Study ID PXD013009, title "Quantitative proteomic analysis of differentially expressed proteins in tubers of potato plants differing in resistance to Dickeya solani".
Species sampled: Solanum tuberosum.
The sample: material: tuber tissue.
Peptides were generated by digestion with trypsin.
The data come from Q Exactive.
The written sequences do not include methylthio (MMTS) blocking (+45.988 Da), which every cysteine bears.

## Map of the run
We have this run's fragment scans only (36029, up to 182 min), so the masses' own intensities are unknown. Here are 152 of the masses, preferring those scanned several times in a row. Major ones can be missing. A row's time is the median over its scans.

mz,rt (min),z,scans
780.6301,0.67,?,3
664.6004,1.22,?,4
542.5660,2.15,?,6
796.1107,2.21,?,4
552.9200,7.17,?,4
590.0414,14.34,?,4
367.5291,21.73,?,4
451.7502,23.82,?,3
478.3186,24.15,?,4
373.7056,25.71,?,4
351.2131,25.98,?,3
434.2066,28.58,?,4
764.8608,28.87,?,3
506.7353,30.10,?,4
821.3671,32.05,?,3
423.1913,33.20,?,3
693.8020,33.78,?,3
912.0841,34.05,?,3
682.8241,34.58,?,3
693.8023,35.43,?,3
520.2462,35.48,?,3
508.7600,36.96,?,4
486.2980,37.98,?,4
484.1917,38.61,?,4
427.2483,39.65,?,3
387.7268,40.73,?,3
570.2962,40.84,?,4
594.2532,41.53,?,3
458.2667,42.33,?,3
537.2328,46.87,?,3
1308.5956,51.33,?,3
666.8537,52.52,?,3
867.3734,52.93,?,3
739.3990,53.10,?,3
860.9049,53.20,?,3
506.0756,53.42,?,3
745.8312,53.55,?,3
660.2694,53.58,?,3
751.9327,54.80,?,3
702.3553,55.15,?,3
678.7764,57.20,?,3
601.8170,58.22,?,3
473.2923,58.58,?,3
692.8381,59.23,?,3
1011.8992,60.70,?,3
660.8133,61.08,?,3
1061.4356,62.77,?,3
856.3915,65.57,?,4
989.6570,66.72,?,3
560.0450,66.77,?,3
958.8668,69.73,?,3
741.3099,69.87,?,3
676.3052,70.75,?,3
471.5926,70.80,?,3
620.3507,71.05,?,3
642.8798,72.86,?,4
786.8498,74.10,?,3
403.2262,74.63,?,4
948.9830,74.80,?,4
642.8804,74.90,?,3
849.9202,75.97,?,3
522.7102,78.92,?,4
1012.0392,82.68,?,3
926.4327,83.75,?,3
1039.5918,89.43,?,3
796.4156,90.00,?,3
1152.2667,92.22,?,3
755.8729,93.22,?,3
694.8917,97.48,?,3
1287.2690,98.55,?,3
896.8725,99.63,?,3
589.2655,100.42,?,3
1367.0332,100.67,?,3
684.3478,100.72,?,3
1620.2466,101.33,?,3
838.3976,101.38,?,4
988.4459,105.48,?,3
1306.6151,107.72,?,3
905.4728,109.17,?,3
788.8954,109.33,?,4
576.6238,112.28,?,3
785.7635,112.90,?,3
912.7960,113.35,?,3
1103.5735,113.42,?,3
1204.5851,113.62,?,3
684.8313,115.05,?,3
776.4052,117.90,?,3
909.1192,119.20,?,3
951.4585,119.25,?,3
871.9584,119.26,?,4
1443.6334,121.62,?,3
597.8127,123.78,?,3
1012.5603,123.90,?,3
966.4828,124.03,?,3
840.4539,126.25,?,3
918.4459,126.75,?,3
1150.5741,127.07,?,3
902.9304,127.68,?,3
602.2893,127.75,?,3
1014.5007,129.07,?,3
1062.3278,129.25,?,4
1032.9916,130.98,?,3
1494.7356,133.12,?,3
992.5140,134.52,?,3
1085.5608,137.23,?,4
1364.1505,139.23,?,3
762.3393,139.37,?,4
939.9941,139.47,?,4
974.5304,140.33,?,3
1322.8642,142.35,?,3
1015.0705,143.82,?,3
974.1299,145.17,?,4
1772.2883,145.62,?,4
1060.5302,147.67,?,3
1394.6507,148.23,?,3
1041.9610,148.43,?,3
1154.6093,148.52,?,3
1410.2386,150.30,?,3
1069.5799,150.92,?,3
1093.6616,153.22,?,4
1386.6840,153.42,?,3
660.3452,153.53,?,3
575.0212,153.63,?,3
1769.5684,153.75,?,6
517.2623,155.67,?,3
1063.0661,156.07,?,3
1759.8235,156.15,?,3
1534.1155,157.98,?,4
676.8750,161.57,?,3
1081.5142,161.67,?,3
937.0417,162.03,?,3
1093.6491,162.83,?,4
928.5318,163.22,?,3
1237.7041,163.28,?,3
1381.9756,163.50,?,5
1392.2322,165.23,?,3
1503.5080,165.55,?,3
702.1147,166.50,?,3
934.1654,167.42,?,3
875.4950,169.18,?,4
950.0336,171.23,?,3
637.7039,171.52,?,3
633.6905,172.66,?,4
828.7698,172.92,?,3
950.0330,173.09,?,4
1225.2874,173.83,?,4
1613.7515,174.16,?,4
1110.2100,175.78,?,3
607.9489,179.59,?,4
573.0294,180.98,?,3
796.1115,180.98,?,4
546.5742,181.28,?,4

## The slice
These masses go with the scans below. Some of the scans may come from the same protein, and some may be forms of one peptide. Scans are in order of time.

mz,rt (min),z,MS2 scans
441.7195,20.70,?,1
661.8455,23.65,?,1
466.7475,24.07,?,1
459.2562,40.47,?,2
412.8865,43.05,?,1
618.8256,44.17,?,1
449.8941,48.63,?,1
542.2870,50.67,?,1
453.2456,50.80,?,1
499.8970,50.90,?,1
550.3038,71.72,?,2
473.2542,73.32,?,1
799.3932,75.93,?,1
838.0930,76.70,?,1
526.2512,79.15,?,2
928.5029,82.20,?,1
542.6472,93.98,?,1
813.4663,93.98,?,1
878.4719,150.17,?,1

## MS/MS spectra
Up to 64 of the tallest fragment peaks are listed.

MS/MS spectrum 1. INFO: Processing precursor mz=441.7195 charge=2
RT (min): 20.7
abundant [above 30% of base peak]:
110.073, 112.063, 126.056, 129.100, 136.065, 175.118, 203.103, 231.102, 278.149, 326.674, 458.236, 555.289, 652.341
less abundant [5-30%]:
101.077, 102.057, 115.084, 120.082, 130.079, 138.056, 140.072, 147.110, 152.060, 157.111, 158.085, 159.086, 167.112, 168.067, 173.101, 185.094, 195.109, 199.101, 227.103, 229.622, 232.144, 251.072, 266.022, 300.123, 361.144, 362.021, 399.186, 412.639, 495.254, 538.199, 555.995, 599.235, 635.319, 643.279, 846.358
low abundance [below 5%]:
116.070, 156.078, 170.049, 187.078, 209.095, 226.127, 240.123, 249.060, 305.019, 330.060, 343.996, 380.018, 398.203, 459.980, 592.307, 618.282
Possible sequences: {"TEPPPEGR": "fair, 80%", "another sequence or form": "speculative, 20%"}
Source protein: Ascorbate peroxidase (LOC102578720, M0ZNB0), if the peptide is right
What each peak is:
175.12	y1
203.10	a2
227.10	internal EP
229.62	y4^2
232.14	y2
278.15	y5^2
326.67	y6^2
458.24	y4
555.29	y5
635.32	y6-17
652.34	y6

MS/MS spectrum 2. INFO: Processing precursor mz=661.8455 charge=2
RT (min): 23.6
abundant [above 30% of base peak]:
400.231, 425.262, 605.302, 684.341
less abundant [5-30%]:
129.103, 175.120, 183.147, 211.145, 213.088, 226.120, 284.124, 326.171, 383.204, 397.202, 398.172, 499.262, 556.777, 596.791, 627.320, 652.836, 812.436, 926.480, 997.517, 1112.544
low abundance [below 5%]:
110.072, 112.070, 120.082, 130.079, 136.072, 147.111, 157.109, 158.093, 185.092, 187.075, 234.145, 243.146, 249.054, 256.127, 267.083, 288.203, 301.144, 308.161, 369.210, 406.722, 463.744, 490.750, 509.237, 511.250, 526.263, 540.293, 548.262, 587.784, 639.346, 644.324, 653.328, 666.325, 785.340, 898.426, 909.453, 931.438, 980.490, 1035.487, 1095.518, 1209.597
Possible sequences: {"LPDANKGSDHLR": "firm, 99%"}
Source protein: Ascorbate peroxidase (LOC102578720, M0ZNB0)
What each peak is:
110.07	immonium H
157.11	y1-18
158.09	y1-17
175.12	y1
183.15	a2
185.09	internal PD-28
211.15	b2
213.09	internal PD
243.15	internal NK
284.12	internal PDA
288.20	y2
308.16	b3-18
326.17	b3
406.72	y7^2
425.26	y3
463.74	y8^2
490.75	y9-17^2
499.26	y9^2
509.24	b10-18^2
511.25	b5
526.26	internal PDANK
540.29	y4
548.26	y10-17^2
556.78	y10^2
596.79	y11-17^2
605.30	y11^2
627.32	y5
639.35	b6
652.84	precursor-18^2
653.33	precursor-17^2
666.33	y6-18
684.34	y6
812.44	y7
898.43	b9
909.45	y8-17
926.48	y8
980.49	y9-17
997.52	y9
1035.49	b10
1095.52	y10-17
1112.54	y10
1209.60	y11

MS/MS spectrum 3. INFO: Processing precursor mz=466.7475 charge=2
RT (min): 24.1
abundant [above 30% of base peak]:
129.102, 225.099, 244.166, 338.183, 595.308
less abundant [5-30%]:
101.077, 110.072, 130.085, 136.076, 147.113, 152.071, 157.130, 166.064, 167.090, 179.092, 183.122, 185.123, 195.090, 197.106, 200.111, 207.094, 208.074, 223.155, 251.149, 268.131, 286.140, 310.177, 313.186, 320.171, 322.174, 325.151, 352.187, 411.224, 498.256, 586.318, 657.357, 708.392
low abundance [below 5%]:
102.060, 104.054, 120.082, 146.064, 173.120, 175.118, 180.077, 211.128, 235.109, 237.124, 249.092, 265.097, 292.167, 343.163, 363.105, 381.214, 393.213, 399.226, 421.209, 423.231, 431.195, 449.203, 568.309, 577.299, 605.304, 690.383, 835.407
Possible sequences: {"SHLPSTYK": "firm, 99%"}
Source protein: Protein kinase domain-containing protein (KY290_012351, A0ABQ7W593)
What each peak is:
110.07	immonium H
129.10	y1-18
130.09	y1-17
136.08	immonium Y
147.11	y1
197.11	a2
223.16	internal HL-28
225.10	b2
251.15	internal HL
268.13	internal PST-18
286.14	internal PST
292.17	y2-18
310.18	y2
320.17	b3-18
338.18	b3
393.21	y3-18
399.23	internal LPST
411.22	y3
423.23	y7^2
449.20	internal PSTY
498.26	y4
577.30	y5-18
595.31	y5
605.30	b6-18
690.38	y6-18
708.39	y6

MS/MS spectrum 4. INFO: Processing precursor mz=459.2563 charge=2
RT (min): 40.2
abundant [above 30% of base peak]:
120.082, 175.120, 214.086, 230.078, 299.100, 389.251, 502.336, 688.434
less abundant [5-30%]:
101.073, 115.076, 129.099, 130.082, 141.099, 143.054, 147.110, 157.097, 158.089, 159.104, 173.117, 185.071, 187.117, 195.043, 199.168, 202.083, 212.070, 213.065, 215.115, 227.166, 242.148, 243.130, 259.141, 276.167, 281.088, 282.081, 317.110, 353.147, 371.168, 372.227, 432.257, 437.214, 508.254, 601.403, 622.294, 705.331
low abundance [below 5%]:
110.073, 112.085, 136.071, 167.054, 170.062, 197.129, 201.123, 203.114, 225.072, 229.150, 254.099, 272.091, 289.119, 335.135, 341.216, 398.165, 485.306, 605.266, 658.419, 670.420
Possible sequences: {"DNSVILTR": "firm, 99%"}
Source protein: Protein kinase domain-containing protein (KY290_012351, A0ABQ7W593)
What each peak is:
158.09	y1-17
175.12	y1
202.08	a2
212.07	b2-18
230.08	b2
259.14	y2-17
276.17	y2
289.12	a3
299.10	b3-18
317.11	b3
372.23	y3-17
389.25	y3
398.17	b4-18
485.31	y4-17
502.34	y4
601.40	y5
670.42	y6-18
688.43	y6

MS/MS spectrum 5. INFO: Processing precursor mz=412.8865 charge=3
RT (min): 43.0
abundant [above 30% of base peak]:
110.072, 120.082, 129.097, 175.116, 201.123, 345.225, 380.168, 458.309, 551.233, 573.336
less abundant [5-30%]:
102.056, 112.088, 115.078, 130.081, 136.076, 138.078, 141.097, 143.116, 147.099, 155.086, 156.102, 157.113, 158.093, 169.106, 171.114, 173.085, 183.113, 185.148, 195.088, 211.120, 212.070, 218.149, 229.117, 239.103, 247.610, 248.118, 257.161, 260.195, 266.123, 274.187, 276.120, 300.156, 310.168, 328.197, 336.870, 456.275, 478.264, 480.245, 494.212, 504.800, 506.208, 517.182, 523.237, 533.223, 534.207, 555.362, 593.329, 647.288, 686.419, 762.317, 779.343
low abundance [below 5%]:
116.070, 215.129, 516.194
Possible sequences: {"HGANNGLDIAVR": "firm, 99%"}
Source protein: Ascorbate peroxidase (LOC102578720, M0ZNB0)
What each peak is:
110.07	immonium H
112.09	immonium R-17
143.12	internal GL-28
158.09	y1-17
171.11	internal GL
195.09	b2
201.12	internal LD-28
229.12	internal LD
247.61	b5^2
257.16	y2-17
266.12	b3
274.19	y2
276.12	b6^2
300.16	internal DIA
328.20	y3-17
345.23	y3
380.17	b4
458.31	y4
494.21	b5
523.24	a6
533.22	b6-18
534.21	b6-17
551.23	b6
573.34	y5
647.29	b7-17
686.42	y6
762.32	b8-17
779.34	b8

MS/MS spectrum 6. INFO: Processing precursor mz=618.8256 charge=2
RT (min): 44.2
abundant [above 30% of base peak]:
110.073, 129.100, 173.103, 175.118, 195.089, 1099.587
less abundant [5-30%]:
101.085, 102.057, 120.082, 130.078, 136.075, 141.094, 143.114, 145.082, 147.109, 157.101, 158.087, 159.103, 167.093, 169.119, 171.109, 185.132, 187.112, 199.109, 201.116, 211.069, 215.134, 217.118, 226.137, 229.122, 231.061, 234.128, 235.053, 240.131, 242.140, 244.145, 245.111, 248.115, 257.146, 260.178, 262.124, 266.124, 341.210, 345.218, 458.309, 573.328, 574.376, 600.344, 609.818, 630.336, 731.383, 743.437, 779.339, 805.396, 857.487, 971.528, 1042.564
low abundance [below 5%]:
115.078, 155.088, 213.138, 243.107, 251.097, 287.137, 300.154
The same neutral mass as scan 5, at another charge. Shared peaks include that scan's b2, b3, b8, y3, y4 and y5.
Possible sequences: {"HGANNGLDIAVR": "firm, 99%"}
Source protein: Ascorbate peroxidase (LOC102578720, M0ZNB0)
What each peak is:
110.07	immonium H
167.09	a2
175.12	y1
195.09	b2
243.11	internal GAN
248.12	b3-18
266.12	b3
300.15	internal DIA
345.22	y3
458.31	y4
573.33	y5
609.82	precursor-18^2
743.44	y7
779.34	b8
857.49	y8
971.53	y9
1042.56	y10
1099.59	y11

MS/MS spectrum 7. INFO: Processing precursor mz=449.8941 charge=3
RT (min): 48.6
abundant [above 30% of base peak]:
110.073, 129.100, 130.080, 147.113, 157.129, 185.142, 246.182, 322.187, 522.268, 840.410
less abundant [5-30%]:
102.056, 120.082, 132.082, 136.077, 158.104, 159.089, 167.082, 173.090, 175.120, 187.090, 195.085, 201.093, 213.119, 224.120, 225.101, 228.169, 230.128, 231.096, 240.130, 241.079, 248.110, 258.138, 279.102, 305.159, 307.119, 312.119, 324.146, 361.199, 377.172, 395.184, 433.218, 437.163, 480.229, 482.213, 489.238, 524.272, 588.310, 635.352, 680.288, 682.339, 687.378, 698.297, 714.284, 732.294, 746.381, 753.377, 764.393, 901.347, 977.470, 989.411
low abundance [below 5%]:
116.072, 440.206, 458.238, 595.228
Possible sequences: {"LAWHSAGTYDVK": "good, 95%"}
Source protein: Ascorbate peroxidase (LOC102578720, M0ZNB0)
What each peak is:
110.07	immonium H
136.08	immonium Y
147.11	y1
159.09	immonium W
228.17	y2-18
246.18	y2
395.18	internal AWH
480.23	y9-18^2
482.21	internal AWHS
489.24	y9^2
524.27	y4
682.34	y6
753.38	y7
840.41	y8
977.47	y9

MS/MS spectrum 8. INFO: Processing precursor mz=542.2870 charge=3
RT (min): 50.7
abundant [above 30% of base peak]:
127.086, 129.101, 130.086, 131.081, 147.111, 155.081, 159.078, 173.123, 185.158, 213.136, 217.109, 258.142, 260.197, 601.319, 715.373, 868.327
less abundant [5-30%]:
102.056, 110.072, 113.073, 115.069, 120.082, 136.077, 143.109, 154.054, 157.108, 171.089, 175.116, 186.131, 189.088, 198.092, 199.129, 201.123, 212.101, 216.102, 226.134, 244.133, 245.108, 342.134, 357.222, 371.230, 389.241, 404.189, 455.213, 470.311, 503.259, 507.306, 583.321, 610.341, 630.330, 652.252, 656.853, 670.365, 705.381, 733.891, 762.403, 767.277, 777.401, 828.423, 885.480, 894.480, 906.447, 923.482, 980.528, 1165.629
Possible sequences: {"TGGPFGTIRHPDELK": "firm, 99%"}
Source protein: Ascorbate peroxidase (LOC102578720, M0ZNB0)
What each peak is:
102.06	immonium E
110.07	immonium H
120.08	immonium F
129.10	y1-18
130.09	y1-17
131.08	a2
147.11	y1
159.08	b2
212.10	internal GGP
260.20	y2
371.23	y3-18
389.24	y3
455.21	internal PDEL
583.32	y10^2
601.32	y5
656.85	y11^2
705.38	y12^2
733.89	y13^2
762.40	y14^2
894.48	y7
1165.63	y10
Probable co-eluting peptide: LVTDCVGGDR (2+, m/z 540.74): y4 404.19, y5 503.26, y6 652.25, y7 767.28, y8 868.33

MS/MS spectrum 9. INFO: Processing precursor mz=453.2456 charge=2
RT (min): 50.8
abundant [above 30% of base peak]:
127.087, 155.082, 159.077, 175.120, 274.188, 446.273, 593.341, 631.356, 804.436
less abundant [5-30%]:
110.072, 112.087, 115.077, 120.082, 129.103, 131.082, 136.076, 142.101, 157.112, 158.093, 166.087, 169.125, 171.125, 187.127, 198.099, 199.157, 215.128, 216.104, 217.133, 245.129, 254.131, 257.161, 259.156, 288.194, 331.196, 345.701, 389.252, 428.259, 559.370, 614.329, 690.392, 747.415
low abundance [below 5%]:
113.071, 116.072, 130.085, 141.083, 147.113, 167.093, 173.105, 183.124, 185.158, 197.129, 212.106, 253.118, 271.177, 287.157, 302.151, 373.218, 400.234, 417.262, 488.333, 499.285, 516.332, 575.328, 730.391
Against scan 8, this peptide measures about 719.36 Da lighter. Recurring here: that scan's b2. Moved by the same mass, divided by the ion's charge: that scan's y7 to 175.12 (y1 here), y10 to 446.27 (y4 here), y12^2 to 345.70 (y6^2 here).
Possible sequences: {"TGGPFGTIR": "firm, 99%"}
Source protein: Ascorbate peroxidase (LOC102578720, M0ZNB0)
What each peak is:
112.09	immonium R-17
120.08	immonium F
127.09	internal GP-28
131.08	a2
155.08	internal GP
158.09	y1-17
159.08	b2
175.12	y1
215.13	y4-17^2
217.13	internal PF-28
245.13	internal PF
271.18	y2-17
302.15	internal GPF
345.70	y6^2
389.25	y3
428.26	y4-18
446.27	y4
575.33	y5-18
593.34	y5
690.39	y6
730.39	y7-17
747.42	y7
804.44	y8

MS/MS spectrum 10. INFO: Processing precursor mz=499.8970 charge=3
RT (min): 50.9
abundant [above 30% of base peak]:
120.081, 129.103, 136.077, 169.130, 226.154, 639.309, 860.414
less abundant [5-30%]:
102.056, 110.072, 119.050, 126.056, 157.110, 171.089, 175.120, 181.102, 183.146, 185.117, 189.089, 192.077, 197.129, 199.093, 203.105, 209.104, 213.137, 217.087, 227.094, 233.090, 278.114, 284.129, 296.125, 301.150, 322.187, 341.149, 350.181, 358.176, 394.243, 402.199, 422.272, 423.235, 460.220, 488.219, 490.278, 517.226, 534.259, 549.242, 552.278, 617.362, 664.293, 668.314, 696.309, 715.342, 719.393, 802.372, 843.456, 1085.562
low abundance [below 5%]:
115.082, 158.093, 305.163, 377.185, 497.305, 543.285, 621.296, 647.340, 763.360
Possible sequences: {"AHPEGGFYSETFR": "firm, 99%"}
Source protein: Protein kinase domain-containing protein (KY290_012351, A0ABQ7W593)
What each peak is:
102.06	immonium E
110.07	immonium H
120.08	immonium F
136.08	immonium Y
157.11	y1-18
158.09	y1-17
175.12	y1
209.10	b2
305.16	y2-17
322.19	y2
423.24	y3
549.24	b6
552.28	y4
621.30	y5-18
639.31	y5
668.31	a7
696.31	b7
802.37	y6

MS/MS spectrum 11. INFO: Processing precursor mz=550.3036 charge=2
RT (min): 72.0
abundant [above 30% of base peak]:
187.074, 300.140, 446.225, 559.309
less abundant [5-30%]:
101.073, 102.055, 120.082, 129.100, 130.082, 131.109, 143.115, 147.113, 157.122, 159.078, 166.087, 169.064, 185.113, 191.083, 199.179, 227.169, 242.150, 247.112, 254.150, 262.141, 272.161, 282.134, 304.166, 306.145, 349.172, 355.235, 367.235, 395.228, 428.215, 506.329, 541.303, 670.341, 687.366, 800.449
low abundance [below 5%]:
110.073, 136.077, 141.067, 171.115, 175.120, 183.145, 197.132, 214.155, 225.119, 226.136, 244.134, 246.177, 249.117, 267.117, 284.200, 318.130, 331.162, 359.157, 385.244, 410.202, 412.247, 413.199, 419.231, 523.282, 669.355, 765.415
Possible sequences: {"EGLLQLPSDK": "firm, 99%"}
Source protein: Ascorbate peroxidase (LOC102578720, M0ZNB0)
What each peak is:
102.06	a1
147.11	y1
159.08	a2
171.12	internal GL
187.07	b2
214.16	internal LQ-28
242.15	internal LQ
244.13	y2-18
262.14	y2
272.16	a3
284.20	internal GLL
331.16	y3-18
349.17	y3
355.24	internal LLQ
395.23	b4-18
428.22	y4-18
446.23	y4
523.28	b5-18
541.30	b5
559.31	y5
669.36	y6-18
670.34	y6-17
687.37	y6
800.45	y7

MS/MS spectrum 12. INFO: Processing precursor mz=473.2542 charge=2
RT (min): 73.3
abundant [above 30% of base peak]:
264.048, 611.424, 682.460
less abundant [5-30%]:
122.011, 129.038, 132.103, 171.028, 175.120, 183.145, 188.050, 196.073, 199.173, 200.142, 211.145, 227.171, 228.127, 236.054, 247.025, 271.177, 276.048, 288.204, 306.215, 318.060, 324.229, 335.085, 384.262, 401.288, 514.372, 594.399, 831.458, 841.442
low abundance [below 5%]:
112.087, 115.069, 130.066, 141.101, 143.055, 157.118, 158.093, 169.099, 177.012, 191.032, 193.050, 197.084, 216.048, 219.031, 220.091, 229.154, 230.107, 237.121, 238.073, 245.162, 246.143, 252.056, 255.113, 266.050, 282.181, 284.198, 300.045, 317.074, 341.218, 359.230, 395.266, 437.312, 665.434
Possible sequences: {"NCAPIILR": "firm, 99%"}
Source protein: Ascorbate peroxidase (LOC102578720, M0ZNB0)
What each peak is:
112.09	immonium R-17
141.10	internal AP-28
158.09	y1-17
169.10	internal AP
175.12	y1
211.15	internal PI
236.05	a2
264.05	b2
271.18	y2-17
282.18	internal API
288.20	y2
306.22	y5^2
317.07	b3-18
318.06	b3-17
324.23	internal PII
335.09	b3
384.26	y3-17
395.27	internal APII
401.29	y3
437.31	internal PIIL
514.37	y4
594.40	y5-17
611.42	y5
665.43	y6-17
682.46	y6
831.46	y7

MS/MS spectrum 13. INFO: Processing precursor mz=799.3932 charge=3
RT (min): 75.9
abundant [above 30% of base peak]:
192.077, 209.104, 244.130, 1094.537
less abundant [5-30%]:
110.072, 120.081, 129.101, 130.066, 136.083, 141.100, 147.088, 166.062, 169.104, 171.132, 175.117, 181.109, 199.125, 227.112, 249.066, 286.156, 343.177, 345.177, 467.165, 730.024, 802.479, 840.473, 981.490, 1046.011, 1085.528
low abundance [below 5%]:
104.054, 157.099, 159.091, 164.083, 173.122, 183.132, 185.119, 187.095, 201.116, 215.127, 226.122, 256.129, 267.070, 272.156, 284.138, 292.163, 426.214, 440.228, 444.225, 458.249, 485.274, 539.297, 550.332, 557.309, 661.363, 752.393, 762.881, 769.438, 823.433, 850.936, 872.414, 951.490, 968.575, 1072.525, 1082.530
Possible sequences: {"AHPEGGFYSETFRDNSVILTR": "good, 90%"}
Source protein: Protein kinase domain-containing protein (KY290_012351, A0ABQ7W593)
What each peak is:
110.07	immonium H
120.08	immonium F
175.12	y1
181.11	a2
209.10	b2
661.36	y11^2
730.02	y19^3
802.48	y7
850.94	y14^2
981.49	y17^2
1046.01	y18^2
1085.53	y19-18^2
1094.54	y19^2
Probable co-eluting peptide: APSSGLMQASDVYIR (2+, m/z 797.90): b3 256.13, y4 550.33, y6 752.39, y7 823.43, y8 951.49, y9 1082.53

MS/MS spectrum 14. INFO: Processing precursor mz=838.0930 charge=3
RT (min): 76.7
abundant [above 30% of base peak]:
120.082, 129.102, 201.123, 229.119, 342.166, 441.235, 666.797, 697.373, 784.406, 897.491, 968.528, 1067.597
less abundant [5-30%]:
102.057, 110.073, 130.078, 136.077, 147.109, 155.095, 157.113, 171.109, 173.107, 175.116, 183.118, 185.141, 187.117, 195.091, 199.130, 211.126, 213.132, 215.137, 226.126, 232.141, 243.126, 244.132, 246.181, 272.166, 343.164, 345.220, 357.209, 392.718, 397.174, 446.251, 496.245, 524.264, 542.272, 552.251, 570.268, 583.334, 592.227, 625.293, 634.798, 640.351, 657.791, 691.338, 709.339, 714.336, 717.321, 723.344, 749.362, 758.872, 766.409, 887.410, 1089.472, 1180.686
Possible sequences: {"EVFGHM[Oxidation]GLSDKDIVALSGGHTLGR": "firm, 99%"}
Source protein: Ascorbate peroxidase (LOC102578720, M0ZNB0)
What each peak is:
102.06	a1
110.07	immonium H
120.08	immonium F
175.12	y1
201.12	a2
215.14	internal TL
229.12	b2
232.14	y2
345.22	y3
542.27	a5
552.25	b5-18
570.27	b5
583.33	y5
640.35	y6
657.79	b12-18^2
666.80	b12^2
697.37	y7
714.34	b13-18^2
723.34	b13^2
784.41	y8
887.41	b8
897.49	y9
968.53	y10
1067.60	y11
1089.47	b10
1180.69	y12

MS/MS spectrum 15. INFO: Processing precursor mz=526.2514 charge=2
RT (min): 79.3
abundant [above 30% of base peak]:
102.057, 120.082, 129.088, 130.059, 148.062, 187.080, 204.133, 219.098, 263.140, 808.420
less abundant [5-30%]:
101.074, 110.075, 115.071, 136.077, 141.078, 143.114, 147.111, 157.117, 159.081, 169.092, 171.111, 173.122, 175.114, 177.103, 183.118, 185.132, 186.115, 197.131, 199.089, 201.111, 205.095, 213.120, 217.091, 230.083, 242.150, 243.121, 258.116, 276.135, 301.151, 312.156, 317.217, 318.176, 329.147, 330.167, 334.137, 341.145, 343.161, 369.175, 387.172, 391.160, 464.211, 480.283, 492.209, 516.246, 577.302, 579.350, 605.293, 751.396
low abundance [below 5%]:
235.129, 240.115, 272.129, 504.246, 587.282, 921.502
Possible sequences: {"LSELGFADAE": "tentative, 50%", "another sequence or form": "tentative, 50%"}
Source protein: Ascorbate peroxidase (LOC102578720, M0ZNB0), if the peptide is right
What each peak is:
120.08	immonium F
148.06	y1
219.10	y2
276.14	internal GFA
312.16	b3-18
330.17	b3
334.14	internal FAD
391.16	internal GFAD

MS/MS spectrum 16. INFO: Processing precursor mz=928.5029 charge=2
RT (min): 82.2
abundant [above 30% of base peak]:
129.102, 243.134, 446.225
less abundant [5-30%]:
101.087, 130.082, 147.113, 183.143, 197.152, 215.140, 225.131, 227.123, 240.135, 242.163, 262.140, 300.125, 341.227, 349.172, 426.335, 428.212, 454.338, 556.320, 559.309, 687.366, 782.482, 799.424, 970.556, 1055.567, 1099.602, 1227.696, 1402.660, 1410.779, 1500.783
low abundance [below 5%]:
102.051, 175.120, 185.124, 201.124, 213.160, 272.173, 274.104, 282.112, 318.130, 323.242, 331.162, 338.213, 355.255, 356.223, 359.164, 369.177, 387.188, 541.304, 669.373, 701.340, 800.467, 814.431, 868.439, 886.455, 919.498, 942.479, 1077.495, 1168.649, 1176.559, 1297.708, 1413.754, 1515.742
Compared with scan 11, this peptide measures about 756.40 Da heavier. Recurring here: scan 11's y1, y2, y3, y4, y5 and y6. Shifted by that mass: that scan's b5 to 1297.71 (b12 here).
Possible sequences: {"ELLSGEKEGLLQLPSDK": "firm, 99%"}
Source protein: Ascorbate peroxidase (LOC102578720, M0ZNB0)
What each peak is:
129.10	y1-18
147.11	y1
201.12	internal LS
215.14	a2
243.13	b2
262.14	y2
274.10	internal SGE
331.16	y3-18
338.21	b3-18
349.17	y3
356.22	b3
369.18	internal EKE-18
387.19	internal EKE
428.21	y4-18
446.23	y4
541.30	y5-18
559.31	y5
687.37	y6
868.44	b8-18
886.46	b8
919.50	precursor-18^2
970.56	y9
1099.60	y10
1227.70	y11
1297.71	b12
1410.78	b13
1413.75	y13
1500.78	y14

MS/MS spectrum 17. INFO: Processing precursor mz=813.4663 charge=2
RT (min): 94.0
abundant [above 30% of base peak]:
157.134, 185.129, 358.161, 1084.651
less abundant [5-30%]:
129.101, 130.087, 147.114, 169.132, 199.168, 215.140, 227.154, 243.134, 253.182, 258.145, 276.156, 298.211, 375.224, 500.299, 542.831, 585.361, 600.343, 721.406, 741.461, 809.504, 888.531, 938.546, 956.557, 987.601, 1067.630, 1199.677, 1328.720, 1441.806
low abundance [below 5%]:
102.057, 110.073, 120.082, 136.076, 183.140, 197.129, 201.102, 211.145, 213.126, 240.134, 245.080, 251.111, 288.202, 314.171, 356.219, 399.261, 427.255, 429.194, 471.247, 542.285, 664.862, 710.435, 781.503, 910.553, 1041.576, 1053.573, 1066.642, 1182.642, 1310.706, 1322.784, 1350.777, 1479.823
Possible sequences: {"ALLEDPVFRPLVEK": "firm, 99%"}
Source protein: Ascorbate peroxidase (LOC102578720, M0ZNB0)
What each peak is:
120.08	immonium F
129.10	y1-18
130.09	y1-17
147.11	y1
157.13	a2
185.13	b2
197.13	internal PV
211.15	internal PL
215.14	internal LE-28
243.13	internal LE
258.15	y2-18
276.16	y2
298.21	b3
356.22	internal LLE
358.16	internal LED
375.22	y3
399.26	a4
427.26	b4
471.25	internal LLED
500.30	internal PVFR
542.29	b5
542.83	y9^2
585.36	y5
600.34	y10^2
664.86	y11^2
710.44	internal PVFRPL
721.41	y12^2
741.46	y6
888.53	y7
987.60	y8
1041.58	b9
1066.64	y9-18
1067.63	y9-17
1084.65	y9
1182.64	y10-17
1199.68	y10
1310.71	y11-18
1322.78	a12
1328.72	y11
1350.78	b12
1441.81	y12
1479.82	b13

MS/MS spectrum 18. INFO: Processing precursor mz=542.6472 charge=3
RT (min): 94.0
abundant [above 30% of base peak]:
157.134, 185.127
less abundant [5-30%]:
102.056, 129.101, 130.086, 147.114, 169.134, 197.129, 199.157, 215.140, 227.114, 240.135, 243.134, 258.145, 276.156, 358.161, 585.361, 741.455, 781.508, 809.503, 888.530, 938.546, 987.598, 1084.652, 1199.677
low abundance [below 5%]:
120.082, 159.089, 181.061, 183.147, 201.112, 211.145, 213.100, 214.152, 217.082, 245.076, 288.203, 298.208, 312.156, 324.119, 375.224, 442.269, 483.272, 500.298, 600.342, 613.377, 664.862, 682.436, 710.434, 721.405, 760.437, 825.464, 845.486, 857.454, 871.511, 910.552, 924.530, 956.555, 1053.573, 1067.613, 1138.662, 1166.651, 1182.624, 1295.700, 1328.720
Same neutral mass as scan 17, in a different charge state and at about the same time. Shared peaks include scan 17's y7, y8, y9, y10, y10^2, y11, y11^2 and y12^2.
Possible sequences: {"ALLEDPVFRPLVEK": "firm, 99%"}
Source protein: Ascorbate peroxidase (LOC102578720, M0ZNB0)
What each peak is:
102.06	immonium E
120.08	immonium F
129.10	y1-18
130.09	y1-17
147.11	y1
157.13	a2
169.13	internal PV-28
183.15	internal PL-28
185.13	b2
197.13	internal PV
211.15	internal PL
215.14	internal LE-28
217.08	internal ED-28
243.13	internal LE
245.08	internal ED
258.15	y2-18
276.16	y2
312.16	internal DPV
358.16	internal LED
375.22	y3
500.30	internal PVFR
585.36	y5
600.34	y10^2
664.86	y11^2
710.43	internal PVFRPL
721.41	y12^2
741.46	y6
871.51	y7-17
888.53	y7
987.60	y8
1084.65	y9
1199.68	y10
1328.72	y11

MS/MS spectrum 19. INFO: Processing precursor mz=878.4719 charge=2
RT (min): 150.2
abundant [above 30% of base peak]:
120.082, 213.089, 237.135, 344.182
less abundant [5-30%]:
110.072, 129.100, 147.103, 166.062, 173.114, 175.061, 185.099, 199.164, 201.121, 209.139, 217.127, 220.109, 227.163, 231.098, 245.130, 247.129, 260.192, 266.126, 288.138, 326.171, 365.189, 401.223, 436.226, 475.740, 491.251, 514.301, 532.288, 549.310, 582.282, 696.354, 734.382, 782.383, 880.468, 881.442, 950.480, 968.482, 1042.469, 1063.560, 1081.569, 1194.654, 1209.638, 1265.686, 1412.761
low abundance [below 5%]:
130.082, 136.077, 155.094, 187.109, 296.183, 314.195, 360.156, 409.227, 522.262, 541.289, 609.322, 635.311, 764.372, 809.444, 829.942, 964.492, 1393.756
Possible sequences: {"FPAHESLVSLLAFPDL": "firm, 99%"}
Source protein: Protein kinase domain-containing protein (KY290_012351, A0ABQ7W593)
What each peak is:
110.07	immonium H
120.08	immonium F
245.13	b2
247.13	y2
326.17	y3-18
344.18	y3
360.16	internal FPD
475.74	b9-18^2
491.25	y4
532.29	b10-18^2
541.29	b10^2
635.31	internal PAHESL
764.37	b7-18
782.38	b7
950.48	b9-18
968.48	b9
1063.56	b10-18
1081.57	b10
1194.65	b11
1265.69	b12
1412.76	b13

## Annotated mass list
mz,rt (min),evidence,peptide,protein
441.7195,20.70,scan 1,TEPPPEGR (uncertain),"Ascorbate peroxidase (M0ZNB0), if the peptide is right"
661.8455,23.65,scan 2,LPDANKGSDHLR,Ascorbate peroxidase (M0ZNB0)
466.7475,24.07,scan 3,SHLPSTYK,Protein kinase domain-containing protein (A0ABQ7W593)
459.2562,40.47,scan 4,DNSVILTR,Protein kinase domain-containing protein (A0ABQ7W593)
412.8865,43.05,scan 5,HGANNGLDIAVR,Ascorbate peroxidase (M0ZNB0)
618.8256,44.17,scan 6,HGANNGLDIAVR,Ascorbate peroxidase (M0ZNB0)
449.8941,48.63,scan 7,LAWHSAGTYDVK,Ascorbate peroxidase (M0ZNB0)
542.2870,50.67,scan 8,TGGPFGTIRHPDELK,Ascorbate peroxidase (M0ZNB0)
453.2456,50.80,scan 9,TGGPFGTIR,Ascorbate peroxidase (M0ZNB0)
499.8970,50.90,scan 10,AHPEGGFYSETFR,Protein kinase domain-containing protein (A0ABQ7W593)
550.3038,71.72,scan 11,EGLLQLPSDK,Ascorbate peroxidase (M0ZNB0)
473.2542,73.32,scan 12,NCAPIILR,Ascorbate peroxidase (M0ZNB0)
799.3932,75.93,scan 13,AHPEGGFYSETFRDNSVILTR,Protein kinase domain-containing protein (A0ABQ7W593)
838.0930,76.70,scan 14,EVFGHM[Oxidation]GLSDKDIVALSGGHTLGR,Ascorbate peroxidase (M0ZNB0)
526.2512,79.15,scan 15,LSELGFADAE (only a guess),"Ascorbate peroxidase (M0ZNB0), if the peptide is right"
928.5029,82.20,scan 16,ELLSGEKEGLLQLPSDK,Ascorbate peroxidase (M0ZNB0)
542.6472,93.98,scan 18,ALLEDPVFRPLVEK,Ascorbate peroxidase (M0ZNB0)
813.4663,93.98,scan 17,ALLEDPVFRPLVEK,Ascorbate peroxidase (M0ZNB0)
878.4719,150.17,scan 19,FPAHESLVSLLAFPDL,Protein kinase domain-containing protein (A0ABQ7W593)

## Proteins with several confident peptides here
- Scans 2, 5, 6, 7, 8, 9, 11, 12, 14, 16, 17 and 18: 10 peptides of Ascorbate peroxidase (LOC102578720, M0ZNB0). These scans cover residues 31-50, 53-79, 131-166 and 192-222 of its 250 residues. Scans 1 and 15 may belong here too.
- Scans 3, 4, 10, 13 and 19: 5 peptides of Protein kinase domain-containing protein (KY290_012351, A0ABQ7W593). These scans cover residues 647-675 and 807-822 of its 822 residues.